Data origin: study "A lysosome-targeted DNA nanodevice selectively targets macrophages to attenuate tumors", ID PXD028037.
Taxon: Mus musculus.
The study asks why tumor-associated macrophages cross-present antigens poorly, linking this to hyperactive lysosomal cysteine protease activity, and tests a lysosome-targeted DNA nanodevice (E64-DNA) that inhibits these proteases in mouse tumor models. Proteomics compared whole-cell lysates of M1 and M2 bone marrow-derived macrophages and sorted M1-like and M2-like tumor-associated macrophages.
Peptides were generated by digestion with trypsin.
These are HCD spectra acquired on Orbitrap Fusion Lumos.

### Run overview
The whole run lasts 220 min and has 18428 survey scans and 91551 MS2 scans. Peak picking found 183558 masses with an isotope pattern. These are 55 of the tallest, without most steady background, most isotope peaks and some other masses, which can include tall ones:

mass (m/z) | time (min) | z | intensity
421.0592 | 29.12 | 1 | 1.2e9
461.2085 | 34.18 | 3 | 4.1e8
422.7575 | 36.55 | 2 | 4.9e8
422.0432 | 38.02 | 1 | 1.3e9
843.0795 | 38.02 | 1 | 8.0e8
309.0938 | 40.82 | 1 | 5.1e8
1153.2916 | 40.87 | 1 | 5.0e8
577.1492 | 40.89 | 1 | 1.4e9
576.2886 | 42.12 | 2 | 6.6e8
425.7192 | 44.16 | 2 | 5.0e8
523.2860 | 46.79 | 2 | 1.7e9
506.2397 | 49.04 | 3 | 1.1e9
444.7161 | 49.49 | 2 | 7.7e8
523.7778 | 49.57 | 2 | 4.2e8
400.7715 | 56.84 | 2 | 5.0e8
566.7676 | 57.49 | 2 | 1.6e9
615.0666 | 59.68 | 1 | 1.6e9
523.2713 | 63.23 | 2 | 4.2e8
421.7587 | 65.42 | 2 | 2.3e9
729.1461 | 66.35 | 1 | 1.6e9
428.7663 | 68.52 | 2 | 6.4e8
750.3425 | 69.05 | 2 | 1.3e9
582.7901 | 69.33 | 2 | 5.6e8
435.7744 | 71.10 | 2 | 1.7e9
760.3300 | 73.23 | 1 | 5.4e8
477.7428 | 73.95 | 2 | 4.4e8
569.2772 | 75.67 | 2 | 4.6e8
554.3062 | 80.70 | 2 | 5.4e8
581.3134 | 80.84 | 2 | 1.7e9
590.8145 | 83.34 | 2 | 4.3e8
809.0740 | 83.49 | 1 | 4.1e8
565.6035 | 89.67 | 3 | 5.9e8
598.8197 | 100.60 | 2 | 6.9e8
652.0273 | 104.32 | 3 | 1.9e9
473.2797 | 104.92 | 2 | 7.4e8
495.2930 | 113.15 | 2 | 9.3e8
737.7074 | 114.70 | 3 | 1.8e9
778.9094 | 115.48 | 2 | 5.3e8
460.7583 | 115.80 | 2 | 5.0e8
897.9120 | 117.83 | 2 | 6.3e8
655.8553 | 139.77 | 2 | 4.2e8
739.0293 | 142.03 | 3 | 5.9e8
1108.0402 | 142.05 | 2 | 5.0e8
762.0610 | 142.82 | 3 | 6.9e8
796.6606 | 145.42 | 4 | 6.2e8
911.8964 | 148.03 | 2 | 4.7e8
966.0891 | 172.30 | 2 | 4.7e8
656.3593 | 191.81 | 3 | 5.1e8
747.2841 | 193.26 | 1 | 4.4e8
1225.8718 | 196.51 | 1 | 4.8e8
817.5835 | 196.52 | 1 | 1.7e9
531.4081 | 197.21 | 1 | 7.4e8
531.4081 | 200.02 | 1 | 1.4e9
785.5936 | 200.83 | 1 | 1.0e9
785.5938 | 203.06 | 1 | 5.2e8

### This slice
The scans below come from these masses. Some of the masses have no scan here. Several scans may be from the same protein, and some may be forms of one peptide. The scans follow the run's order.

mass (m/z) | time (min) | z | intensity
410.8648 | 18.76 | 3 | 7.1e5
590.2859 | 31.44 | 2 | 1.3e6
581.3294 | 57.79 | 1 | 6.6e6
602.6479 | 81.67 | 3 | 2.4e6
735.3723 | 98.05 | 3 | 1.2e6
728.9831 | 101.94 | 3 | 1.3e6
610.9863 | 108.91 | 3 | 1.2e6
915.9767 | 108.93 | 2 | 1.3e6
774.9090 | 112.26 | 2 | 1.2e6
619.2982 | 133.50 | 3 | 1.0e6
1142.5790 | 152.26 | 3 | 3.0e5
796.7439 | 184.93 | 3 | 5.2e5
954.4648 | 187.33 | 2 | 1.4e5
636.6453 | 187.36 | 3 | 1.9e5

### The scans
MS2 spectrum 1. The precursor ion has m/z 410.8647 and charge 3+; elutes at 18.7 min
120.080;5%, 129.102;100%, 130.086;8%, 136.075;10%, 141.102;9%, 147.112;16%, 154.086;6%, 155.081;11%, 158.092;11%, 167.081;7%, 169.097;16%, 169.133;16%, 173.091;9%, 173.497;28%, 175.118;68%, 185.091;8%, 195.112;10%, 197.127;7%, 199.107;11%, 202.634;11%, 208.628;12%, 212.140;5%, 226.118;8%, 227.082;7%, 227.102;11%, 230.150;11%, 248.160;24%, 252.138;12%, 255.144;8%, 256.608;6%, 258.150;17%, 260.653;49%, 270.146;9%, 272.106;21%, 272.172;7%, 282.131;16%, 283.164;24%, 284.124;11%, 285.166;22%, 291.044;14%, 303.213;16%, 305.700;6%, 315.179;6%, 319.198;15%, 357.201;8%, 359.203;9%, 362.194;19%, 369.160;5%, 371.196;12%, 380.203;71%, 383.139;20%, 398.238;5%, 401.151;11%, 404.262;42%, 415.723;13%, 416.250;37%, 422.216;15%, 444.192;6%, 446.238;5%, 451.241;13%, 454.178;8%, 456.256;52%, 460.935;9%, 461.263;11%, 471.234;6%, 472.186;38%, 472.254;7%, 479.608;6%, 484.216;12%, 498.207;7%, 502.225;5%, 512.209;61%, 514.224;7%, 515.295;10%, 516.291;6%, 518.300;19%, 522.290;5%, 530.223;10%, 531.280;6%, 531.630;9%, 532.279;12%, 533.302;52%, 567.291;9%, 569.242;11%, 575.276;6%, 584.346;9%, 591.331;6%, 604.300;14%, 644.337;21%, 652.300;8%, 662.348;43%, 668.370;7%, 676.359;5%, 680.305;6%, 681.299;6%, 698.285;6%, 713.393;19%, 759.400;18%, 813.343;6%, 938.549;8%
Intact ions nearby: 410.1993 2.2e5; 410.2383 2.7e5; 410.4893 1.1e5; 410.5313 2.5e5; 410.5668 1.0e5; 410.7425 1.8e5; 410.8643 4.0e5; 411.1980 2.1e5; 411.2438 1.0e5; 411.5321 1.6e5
Labelled peaks:
- y1, 175.118
- y2, 303.213
- y3, 404.262
- y3^2, 202.634
- y4, 533.302
- y5, 662.348
- y6, 759.400
- y6^2, 380.203
- y7^2, 415.723
- b2, 272.106
- b3, 401.151
- b4, 472.186
- b5, 569.242
- b6, 698.285
- y1-NH3, 158.092
- y4-H2O, 515.295
- y4-H2O^2, 258.150
- y5-H2O, 644.337
- y6-H2O^2, 371.196
- y8-H2O^2, 471.234
- b3-H2O, 383.139
- b4-H2O, 454.178
- a4, 444.192
Ranked matches:
1. C[+39.9949]KEAPEETKR, probability 0.75
Source protein: Dedicator of cytokinesis protein 10 (Dock10, Q8BZN6), if the peptide is right

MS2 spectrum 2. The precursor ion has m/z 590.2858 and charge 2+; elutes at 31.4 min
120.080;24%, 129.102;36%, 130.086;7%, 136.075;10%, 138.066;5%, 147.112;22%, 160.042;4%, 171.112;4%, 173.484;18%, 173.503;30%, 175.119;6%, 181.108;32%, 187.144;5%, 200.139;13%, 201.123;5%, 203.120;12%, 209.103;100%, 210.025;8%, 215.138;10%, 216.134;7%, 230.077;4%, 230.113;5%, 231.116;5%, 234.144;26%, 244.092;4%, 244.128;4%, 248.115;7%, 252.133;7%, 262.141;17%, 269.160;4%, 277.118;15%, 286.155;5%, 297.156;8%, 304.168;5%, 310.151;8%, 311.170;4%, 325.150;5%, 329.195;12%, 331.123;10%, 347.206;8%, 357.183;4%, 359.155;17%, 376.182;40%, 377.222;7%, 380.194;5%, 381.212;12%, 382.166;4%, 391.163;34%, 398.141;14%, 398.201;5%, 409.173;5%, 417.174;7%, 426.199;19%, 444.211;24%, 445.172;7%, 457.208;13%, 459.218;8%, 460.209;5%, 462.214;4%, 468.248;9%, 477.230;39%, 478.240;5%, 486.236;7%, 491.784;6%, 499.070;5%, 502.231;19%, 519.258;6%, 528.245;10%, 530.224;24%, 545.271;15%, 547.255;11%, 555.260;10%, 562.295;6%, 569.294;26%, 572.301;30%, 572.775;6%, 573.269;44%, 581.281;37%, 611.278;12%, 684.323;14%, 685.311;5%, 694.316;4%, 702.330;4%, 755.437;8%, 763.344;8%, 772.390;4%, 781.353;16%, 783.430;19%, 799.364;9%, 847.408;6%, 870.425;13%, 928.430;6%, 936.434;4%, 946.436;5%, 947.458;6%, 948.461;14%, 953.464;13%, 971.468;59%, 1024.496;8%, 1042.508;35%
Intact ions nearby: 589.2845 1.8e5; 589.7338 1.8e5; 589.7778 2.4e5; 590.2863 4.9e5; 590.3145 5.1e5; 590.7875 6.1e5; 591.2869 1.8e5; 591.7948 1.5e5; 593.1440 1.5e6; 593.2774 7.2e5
Labelled peaks:
- y1, 147.112
- y2, 234.144
- y3, 381.212
- y4, 468.248
- y5, 569.294
- y6, 684.323
- y8, 870.425
- y9, 971.468
- y9^2, 486.236
- y10, 1042.508
- b2, 209.103
- b3, 310.151
- b6, 611.278
- b8, 799.364
- b9, 946.436
- y1-H2O, 129.102
- y1-NH3, 130.086
- y2-H2O, 216.134
- y9-H2O, 953.464
- y9-H2O^2, 477.230
- y10-H2O, 1024.496
- b5-H2O, 478.240
- b7-H2O, 694.316
- b8-H2O, 781.353
- b9-H2O, 928.430
- a2, 181.108
- prec-H2O^2, 581.281
- imm(F), 120.080
Ranked matches:
1. HATSVDTSFSK, probability 0.99
Source protein: Dedicator of cytokinesis protein 10 (Dock10, Q8BZN6)

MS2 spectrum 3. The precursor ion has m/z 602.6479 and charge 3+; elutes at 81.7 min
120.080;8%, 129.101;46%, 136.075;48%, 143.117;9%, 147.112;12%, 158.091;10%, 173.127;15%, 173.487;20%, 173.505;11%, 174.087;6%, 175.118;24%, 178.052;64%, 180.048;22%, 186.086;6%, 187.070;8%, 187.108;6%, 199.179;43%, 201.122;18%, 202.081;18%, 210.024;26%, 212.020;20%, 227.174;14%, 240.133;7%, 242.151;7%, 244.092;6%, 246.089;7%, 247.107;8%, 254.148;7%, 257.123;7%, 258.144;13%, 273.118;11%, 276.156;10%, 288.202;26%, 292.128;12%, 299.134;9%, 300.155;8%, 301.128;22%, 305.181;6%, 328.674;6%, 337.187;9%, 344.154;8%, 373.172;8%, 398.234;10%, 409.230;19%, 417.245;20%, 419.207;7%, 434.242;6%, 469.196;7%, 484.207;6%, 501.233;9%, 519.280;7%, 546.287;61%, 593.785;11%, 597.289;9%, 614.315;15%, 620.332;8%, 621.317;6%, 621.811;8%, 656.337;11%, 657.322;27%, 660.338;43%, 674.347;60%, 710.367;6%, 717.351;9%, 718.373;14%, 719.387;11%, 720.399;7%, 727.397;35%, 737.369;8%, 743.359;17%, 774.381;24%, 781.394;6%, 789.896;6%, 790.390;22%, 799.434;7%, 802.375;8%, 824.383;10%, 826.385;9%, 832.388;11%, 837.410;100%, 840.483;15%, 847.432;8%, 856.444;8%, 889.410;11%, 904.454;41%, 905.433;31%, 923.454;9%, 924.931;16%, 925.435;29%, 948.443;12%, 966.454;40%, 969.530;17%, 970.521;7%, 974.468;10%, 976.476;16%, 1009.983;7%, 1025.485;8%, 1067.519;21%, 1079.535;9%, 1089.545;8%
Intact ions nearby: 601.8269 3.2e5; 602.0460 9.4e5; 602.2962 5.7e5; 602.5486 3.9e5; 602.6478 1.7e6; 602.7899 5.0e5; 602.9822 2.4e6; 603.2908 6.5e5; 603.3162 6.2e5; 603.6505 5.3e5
Labelled peaks:
- y1, 175.118
- y2, 288.202
- y3, 417.245
- y4, 546.287
- y5, 674.347
- y6, 837.410
- y6^2, 419.207
- y7, 966.454
- y8, 1079.535
- y12^2, 790.390
- b2, 227.174
- b6, 727.397
- b7, 840.483
- b8, 969.530
- y1-NH3, 158.091
- y5-H2O, 656.337
- y5-NH3, 657.322
- y5-H2O^2, 328.674
- y7-H2O, 948.443
- b6-NH3, 710.367
- a2, 199.179
- int. KED, 373.172
- int. KEDQ, 501.233
- imm(Y), 136.075
Ranked matches:
1. LIKEDQLEYQEELR, probability 0.99
Source protein: Dedicator of cytokinesis protein 10 (Dock10, Q8BZN6)

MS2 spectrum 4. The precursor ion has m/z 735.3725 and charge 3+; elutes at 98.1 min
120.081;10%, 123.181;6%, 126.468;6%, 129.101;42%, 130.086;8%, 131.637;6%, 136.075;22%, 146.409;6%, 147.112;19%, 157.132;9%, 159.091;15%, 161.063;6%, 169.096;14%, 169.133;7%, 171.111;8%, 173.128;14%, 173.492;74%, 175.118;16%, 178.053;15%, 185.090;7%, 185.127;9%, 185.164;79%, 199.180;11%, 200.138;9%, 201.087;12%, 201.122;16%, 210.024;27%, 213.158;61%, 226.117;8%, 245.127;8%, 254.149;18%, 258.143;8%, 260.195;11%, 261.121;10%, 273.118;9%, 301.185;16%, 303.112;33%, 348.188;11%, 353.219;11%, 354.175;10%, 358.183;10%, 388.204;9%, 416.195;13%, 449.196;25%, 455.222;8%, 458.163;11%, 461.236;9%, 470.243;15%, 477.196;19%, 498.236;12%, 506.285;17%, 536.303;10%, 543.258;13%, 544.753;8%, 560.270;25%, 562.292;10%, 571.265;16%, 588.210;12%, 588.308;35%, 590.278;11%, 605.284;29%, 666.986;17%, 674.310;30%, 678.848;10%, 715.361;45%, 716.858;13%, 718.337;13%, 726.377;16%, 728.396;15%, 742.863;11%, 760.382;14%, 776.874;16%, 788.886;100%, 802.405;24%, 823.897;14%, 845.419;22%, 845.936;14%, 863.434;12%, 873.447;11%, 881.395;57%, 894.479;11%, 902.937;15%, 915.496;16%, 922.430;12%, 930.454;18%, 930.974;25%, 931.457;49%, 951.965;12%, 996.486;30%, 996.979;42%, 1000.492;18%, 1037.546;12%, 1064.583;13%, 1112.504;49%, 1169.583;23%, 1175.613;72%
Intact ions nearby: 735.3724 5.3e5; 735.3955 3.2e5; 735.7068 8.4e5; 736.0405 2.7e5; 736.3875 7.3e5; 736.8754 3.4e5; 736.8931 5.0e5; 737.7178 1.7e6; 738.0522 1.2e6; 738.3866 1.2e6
Labelled peaks:
- y1, 147.112
- y3, 348.188
- y5, 560.270
- y6, 674.310
- y7, 802.405
- y8, 915.496
- y10, 1175.613
- y10^2, 588.308
- y13^2, 716.858
- y14^2, 760.382
- y15^2, 788.886
- y16^2, 845.419
- y18^2, 930.974
- y19^2, 996.486
- b2, 213.158
- y1-H2O, 129.101
- y1-NH3, 130.086
- y18-NH3^2, 922.430
- b5-NH3, 498.236
- a2, 185.164
- int. IGS, 258.143
- int. GSGA, 273.118
- int. MGN, 303.112
- int. LMGN, 416.195
- imm(Y), 136.075
Ranked matches:
1. VLMGNIGSGAEPYIKNPDSNK, probability 0.99
Source protein: Dedicator of cytokinesis protein 10 (Dock10, Q8BZN6)
Another precursor seems to contribute: NDDGWFEGVC[+57.0215]NR [z=2] - y1 175.118, y3 449.196, b5 588.210, y5 605.284, y7 881.395

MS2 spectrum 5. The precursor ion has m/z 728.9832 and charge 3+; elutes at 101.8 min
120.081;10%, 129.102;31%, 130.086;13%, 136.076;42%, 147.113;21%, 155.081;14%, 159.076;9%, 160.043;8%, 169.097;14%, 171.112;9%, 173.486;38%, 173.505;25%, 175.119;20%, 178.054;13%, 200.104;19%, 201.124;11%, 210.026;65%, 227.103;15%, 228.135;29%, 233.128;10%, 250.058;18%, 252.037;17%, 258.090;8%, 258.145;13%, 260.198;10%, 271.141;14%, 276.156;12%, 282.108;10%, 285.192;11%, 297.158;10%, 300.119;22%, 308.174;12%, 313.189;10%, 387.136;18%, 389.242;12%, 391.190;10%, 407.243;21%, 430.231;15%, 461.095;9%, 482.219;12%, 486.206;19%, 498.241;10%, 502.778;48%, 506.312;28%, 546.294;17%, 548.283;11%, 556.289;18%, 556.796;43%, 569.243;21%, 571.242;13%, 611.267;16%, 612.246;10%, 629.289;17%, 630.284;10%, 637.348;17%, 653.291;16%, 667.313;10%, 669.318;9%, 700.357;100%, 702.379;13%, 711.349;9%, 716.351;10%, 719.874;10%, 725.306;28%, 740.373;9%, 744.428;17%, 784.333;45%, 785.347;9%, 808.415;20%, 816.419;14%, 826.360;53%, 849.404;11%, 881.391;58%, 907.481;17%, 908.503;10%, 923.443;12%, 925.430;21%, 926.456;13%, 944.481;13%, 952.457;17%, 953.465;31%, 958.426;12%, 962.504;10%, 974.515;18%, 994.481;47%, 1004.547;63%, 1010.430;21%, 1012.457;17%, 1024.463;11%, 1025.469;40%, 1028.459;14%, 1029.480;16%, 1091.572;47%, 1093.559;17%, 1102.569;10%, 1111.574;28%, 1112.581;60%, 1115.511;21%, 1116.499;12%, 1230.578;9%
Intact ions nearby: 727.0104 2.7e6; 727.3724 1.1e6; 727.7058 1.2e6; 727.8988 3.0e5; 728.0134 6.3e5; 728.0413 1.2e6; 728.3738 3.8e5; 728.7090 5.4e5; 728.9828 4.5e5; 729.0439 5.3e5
Labelled peaks:
- y1, 175.119
- y3, 482.219
- y4, 611.267
- y5, 725.306
- y6, 826.360
- y7, 925.430
- y8, 1012.457
- y17^2, 1028.459
- b6, 653.291
- b7, 784.333
- b8, 881.391
- b9, 1010.430
- imm(F), 120.081
- imm(Y), 136.076
Ranked matches:
1. ELHASDMPEYSVTNEFC[+57.0215]R, probability 0.99
Source protein: Dedicator of cytokinesis protein 10 (Dock10, Q8BZN6)

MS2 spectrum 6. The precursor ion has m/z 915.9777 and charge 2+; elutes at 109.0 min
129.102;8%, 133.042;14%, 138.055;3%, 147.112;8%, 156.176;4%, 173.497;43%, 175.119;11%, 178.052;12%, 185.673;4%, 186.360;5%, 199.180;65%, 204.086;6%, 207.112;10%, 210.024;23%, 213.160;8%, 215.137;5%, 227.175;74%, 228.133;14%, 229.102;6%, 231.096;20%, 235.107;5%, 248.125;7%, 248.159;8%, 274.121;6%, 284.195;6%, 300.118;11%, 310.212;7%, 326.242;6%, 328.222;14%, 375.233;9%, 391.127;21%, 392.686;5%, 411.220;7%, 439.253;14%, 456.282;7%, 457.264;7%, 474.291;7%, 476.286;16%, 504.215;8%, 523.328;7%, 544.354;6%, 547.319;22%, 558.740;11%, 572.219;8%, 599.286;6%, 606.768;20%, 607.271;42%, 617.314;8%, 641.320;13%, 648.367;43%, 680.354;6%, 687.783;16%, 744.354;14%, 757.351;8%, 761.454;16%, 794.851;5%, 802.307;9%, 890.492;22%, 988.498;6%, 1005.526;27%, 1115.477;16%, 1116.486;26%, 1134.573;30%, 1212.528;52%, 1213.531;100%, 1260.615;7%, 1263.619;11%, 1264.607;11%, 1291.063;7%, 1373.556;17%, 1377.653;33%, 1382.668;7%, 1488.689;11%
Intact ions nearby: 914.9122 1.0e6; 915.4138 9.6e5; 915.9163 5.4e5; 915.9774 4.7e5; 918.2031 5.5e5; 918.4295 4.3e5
Labelled peaks:
- y1, 175.119
- y3, 375.233
- y4, 476.286
- y5, 547.319
- y6, 648.367
- y7, 761.454
- y8, 890.492
- y9, 1005.526
- y10, 1134.573
- y11, 1263.619
- y12, 1377.653
- b2, 227.175
- b3, 326.242
- y9-NH3, 988.498
- y13-NH3, 1488.689
- y13-H2O^2, 744.354
- b6-NH3, 680.354
- a2, 199.180
Ranked matches:
1. ILVQNEEDEITATVTR, probability 0.99
Source protein: Dedicator of cytokinesis protein 10 (Dock10, Q8BZN6)
Another precursor seems to contribute: LLTEC[+57.0215]PPMMDTEYTK [z=2] - y1 147.112, y2 248.159, b3 328.222, y3 411.220, b4 457.264, y9 1115.477, y10 1212.528

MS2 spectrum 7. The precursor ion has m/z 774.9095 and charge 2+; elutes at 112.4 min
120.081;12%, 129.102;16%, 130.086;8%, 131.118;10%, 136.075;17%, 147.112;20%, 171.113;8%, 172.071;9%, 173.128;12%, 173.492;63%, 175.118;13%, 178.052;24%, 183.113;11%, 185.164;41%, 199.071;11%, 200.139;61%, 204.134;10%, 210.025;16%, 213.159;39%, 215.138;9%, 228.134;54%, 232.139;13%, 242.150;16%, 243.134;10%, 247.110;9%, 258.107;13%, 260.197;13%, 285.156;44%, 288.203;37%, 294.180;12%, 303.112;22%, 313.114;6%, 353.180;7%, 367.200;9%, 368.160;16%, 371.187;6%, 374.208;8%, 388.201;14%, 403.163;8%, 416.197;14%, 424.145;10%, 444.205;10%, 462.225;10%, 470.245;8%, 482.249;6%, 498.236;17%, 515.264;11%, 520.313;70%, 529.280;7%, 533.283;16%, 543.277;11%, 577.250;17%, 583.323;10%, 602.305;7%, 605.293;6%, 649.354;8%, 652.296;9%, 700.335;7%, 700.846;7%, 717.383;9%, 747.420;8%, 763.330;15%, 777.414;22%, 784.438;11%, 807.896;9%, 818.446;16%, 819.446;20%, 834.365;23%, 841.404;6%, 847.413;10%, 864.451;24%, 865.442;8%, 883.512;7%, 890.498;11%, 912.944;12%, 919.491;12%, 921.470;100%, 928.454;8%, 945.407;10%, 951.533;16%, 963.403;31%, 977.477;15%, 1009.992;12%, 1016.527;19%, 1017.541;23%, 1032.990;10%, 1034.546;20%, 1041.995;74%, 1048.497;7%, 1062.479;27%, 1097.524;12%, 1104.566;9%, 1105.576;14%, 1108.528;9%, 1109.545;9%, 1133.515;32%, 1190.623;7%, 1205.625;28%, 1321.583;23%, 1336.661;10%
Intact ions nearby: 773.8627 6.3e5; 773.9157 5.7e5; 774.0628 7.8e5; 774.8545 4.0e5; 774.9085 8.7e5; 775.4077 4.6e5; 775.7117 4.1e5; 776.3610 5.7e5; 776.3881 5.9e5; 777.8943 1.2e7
Compared with scan 4, this peptide measures about 655.29 Da lighter. Recurring here: that scan's b2 and y1. Shifted by that mass: scan 4's y8 to 260.197 (y2 here), y10 to 520.313 (y4 here).
Labelled peaks:
- y1, 147.112
- y2, 260.197
- y4, 520.313
- y5, 649.354
- y7, 777.414
- y8, 864.451
- y9, 921.470
- y10, 1034.546
- y12, 1205.625
- y13, 1336.661
- b2, 213.159
- b5, 515.264
- y1-H2O, 129.102
- y1-NH3, 130.086
- y8-NH3, 847.413
- y10-H2O, 1016.527
- y10-NH3, 1017.541
- b5-NH3, 498.236
- b12-H2O, 1108.528
- b12-NH3, 1109.545
- a2, 185.164
- int. GAE, 258.107
- int. MGN, 303.112
- int. PYI, 374.208
- imm(Y), 136.075
Ranked matches:
1. VLMGNIGSGAEPYIK, probability 0.99
Source protein: Dedicator of cytokinesis protein 10 (Dock10, Q8BZN6)
Another precursor seems to contribute: NLGMAVEAWDEEGK [z=2] - y2 204.134, b2 228.134, b3 285.156, b4 416.197, y5 577.250, y6 763.330, y7 834.365, y8 963.403, y9 1062.479, y10 1133.515

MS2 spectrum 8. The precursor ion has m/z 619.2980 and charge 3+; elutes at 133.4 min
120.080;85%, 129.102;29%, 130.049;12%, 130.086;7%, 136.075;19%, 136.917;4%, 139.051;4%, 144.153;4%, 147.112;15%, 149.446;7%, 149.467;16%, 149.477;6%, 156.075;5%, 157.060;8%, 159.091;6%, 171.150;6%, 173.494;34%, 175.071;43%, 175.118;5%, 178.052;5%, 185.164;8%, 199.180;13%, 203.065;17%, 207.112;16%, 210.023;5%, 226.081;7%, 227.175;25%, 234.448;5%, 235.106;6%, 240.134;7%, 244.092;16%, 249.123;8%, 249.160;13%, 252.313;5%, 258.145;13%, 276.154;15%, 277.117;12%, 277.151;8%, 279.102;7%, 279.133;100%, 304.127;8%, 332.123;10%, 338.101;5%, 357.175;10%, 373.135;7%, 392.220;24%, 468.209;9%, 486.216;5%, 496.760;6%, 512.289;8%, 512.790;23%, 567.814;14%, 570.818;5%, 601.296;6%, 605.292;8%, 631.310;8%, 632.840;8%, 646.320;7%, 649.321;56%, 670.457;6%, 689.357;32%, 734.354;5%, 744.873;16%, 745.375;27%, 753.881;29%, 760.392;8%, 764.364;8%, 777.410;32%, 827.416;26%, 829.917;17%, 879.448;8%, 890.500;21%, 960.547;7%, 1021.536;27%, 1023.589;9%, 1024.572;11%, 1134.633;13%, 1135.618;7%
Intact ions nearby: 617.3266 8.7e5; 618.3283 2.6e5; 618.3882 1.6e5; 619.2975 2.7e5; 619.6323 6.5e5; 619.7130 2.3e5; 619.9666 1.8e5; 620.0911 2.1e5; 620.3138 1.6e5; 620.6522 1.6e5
Labelled peaks:
- y1, 147.112
- y2, 276.154
- y5, 649.321
- y6, 777.410
- y7, 890.500
- y8, 1021.536
- y9, 1134.633
- y9^2, 567.814
- y11^2, 689.357
- y12^2, 753.881
- y13^2, 827.416
- b2, 203.065
- y1-H2O, 129.102
- y1-NH3, 130.086
- y2-H2O, 258.145
- y5-H2O, 631.310
- y6-NH3, 760.392
- y12-H2O^2, 744.873
- y12-NH3^2, 745.375
- b3-H2O, 332.123
- a2, 175.071
- int. SF-CO, 207.112
- int. EN-H2O, 226.081
- int. SF, 235.106
- int. EN, 244.092
- int. FE-CO, 249.123
- int. FE, 277.117
- int. NEL, 357.175
- int. ENE, 373.135
- int. ENEL, 486.216
- imm(F), 120.080
Ranked matches:
1. DSFENELMIKPFEEK, probability 0.99
Source protein: Dedicator of cytokinesis protein 10 (Dock10, Q8BZN6)

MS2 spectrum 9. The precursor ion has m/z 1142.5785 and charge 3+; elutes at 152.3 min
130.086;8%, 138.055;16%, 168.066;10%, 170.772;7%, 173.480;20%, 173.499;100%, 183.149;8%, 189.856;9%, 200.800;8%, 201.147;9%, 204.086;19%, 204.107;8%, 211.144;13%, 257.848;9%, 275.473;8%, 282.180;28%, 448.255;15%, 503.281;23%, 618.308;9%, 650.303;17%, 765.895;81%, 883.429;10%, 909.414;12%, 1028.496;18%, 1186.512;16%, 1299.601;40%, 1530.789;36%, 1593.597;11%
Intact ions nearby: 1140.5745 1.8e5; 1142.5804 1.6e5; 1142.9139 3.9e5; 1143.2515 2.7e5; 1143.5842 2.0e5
Labelled peaks:
- y5, 503.281
- y6, 618.308
- y14, 1530.789
- y14^2, 765.895
- b8, 909.414
- b10, 1186.512
- b11, 1299.601
- b11^2, 650.303
- y1-NH3, 130.086
- b16-NH3^2, 883.429
- int. IP-CO, 183.149
- int. IP, 211.144
- int. PIA, 282.180
Ranked matches:
1. HDQIASQEYNIPIATTLPPNYLSIQDPTSAK, probability 0.60
Source protein: Dedicator of cytokinesis protein 10 (Dock10, Q8BZN6), if the peptide is right

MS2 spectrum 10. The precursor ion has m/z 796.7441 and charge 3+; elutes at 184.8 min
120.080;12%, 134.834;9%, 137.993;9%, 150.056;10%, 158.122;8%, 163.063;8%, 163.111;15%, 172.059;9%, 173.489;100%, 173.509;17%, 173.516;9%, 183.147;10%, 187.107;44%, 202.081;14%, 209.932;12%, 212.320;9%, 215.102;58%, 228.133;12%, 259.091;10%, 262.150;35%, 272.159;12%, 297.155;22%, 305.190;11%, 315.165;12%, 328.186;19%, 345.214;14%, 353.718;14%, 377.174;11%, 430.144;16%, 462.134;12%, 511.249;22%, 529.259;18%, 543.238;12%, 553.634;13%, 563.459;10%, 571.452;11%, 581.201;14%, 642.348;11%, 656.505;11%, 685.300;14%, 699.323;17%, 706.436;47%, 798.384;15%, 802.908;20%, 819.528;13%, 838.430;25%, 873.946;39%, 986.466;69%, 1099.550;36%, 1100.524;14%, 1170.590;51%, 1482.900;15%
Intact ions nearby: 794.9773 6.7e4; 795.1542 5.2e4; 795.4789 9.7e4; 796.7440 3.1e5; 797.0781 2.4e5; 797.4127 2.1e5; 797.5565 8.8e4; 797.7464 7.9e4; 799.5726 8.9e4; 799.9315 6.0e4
Labelled peaks:
- y2, 262.150
- y3, 377.174
- y6, 699.323
- y7, 798.384
- y9, 986.466
- y10, 1099.550
- y11, 1170.590
- y15^2, 802.908
- y16^2, 838.430
- y17^2, 873.946
- b2, 215.102
- b3, 328.186
- b5, 529.259
- b6, 642.348
- b5-H2O, 511.249
- a2, 187.107
- int. NS, 202.081
- int. LN, 228.133
- int. SIA, 272.159
- int. LNS-H2O, 297.155
- int. LNS, 315.165
- imm(F), 120.080
Ranked matches:
1. DVLNSIAAFSSIAISTVNHADSR, probability 0.99
Source protein: Dedicator of cytokinesis protein 10 (Dock10, Q8BZN6)

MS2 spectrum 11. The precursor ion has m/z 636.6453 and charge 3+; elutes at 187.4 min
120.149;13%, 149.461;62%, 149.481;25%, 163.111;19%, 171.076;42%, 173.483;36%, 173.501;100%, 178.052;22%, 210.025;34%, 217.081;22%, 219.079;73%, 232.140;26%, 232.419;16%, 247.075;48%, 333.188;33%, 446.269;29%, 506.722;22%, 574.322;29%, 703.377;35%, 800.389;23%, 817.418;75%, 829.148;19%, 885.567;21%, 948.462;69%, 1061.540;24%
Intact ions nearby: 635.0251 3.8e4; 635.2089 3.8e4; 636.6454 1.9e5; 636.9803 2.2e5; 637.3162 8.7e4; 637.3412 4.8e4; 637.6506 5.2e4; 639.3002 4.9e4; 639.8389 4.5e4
Labelled peaks:
- y2, 232.140
- y3, 333.188
- y4, 446.269
- y5, 574.322
- y6, 703.377
- y7, 817.418
- y8, 948.462
- y9, 1061.540
- b2, 247.075
- y7-NH3, 800.389
- a2, 219.079
- int. SE, 217.081
Ranked matches:
1. DMLSELSAIMNEQITGR, probability 0.99
Source protein: Dedicator of cytokinesis protein 10 (Dock10, Q8BZN6)

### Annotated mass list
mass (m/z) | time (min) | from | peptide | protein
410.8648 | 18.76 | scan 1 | C[+39.9949]KEAPEETKR (uncertain) | Dock10, if the peptide is right
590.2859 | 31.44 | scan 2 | HATSVDTSFSK | Dock10
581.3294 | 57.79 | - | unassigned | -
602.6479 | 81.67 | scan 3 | LIKEDQLEYQEELR | Dock10
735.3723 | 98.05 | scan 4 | VLMGNIGSGAEPYIKNPDSNK | Dock10
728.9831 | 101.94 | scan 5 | ELHASDMPEYSVTNEFC[+57.0215]R | Dock10
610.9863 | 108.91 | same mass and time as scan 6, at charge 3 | ILVQNEEDEITATVTR | Dock10
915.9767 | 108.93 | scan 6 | ILVQNEEDEITATVTR | Dock10
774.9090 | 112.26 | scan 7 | VLMGNIGSGAEPYIK | Dock10
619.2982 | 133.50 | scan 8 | DSFENELMIKPFEEK | Dock10
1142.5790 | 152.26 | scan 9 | HDQIASQEYNIPIATTLPPNYLSIQDPTSAK (uncertain) | Dock10, if the peptide is right
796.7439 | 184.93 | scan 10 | DVLNSIAAFSSIAISTVNHADSR | Dock10
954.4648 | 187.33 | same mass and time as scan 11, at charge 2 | DMLSELSAIMNEQITGR | Dock10
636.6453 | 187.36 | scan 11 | DMLSELSAIMNEQITGR | Dock10

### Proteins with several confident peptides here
- Scans 2, 3, 4, 5, 6, 7, 8, 10 and 11: 9 peptides of Dedicator of cytokinesis protein 10 (Dock10, Q8BZN6). These scans cover residues 375-389, 514-534, 912-927, 1132-1149, 1254-1287, 2118-2131 and 2136-2152 of its 2187 residues. Scans 1 and 9 may belong here too.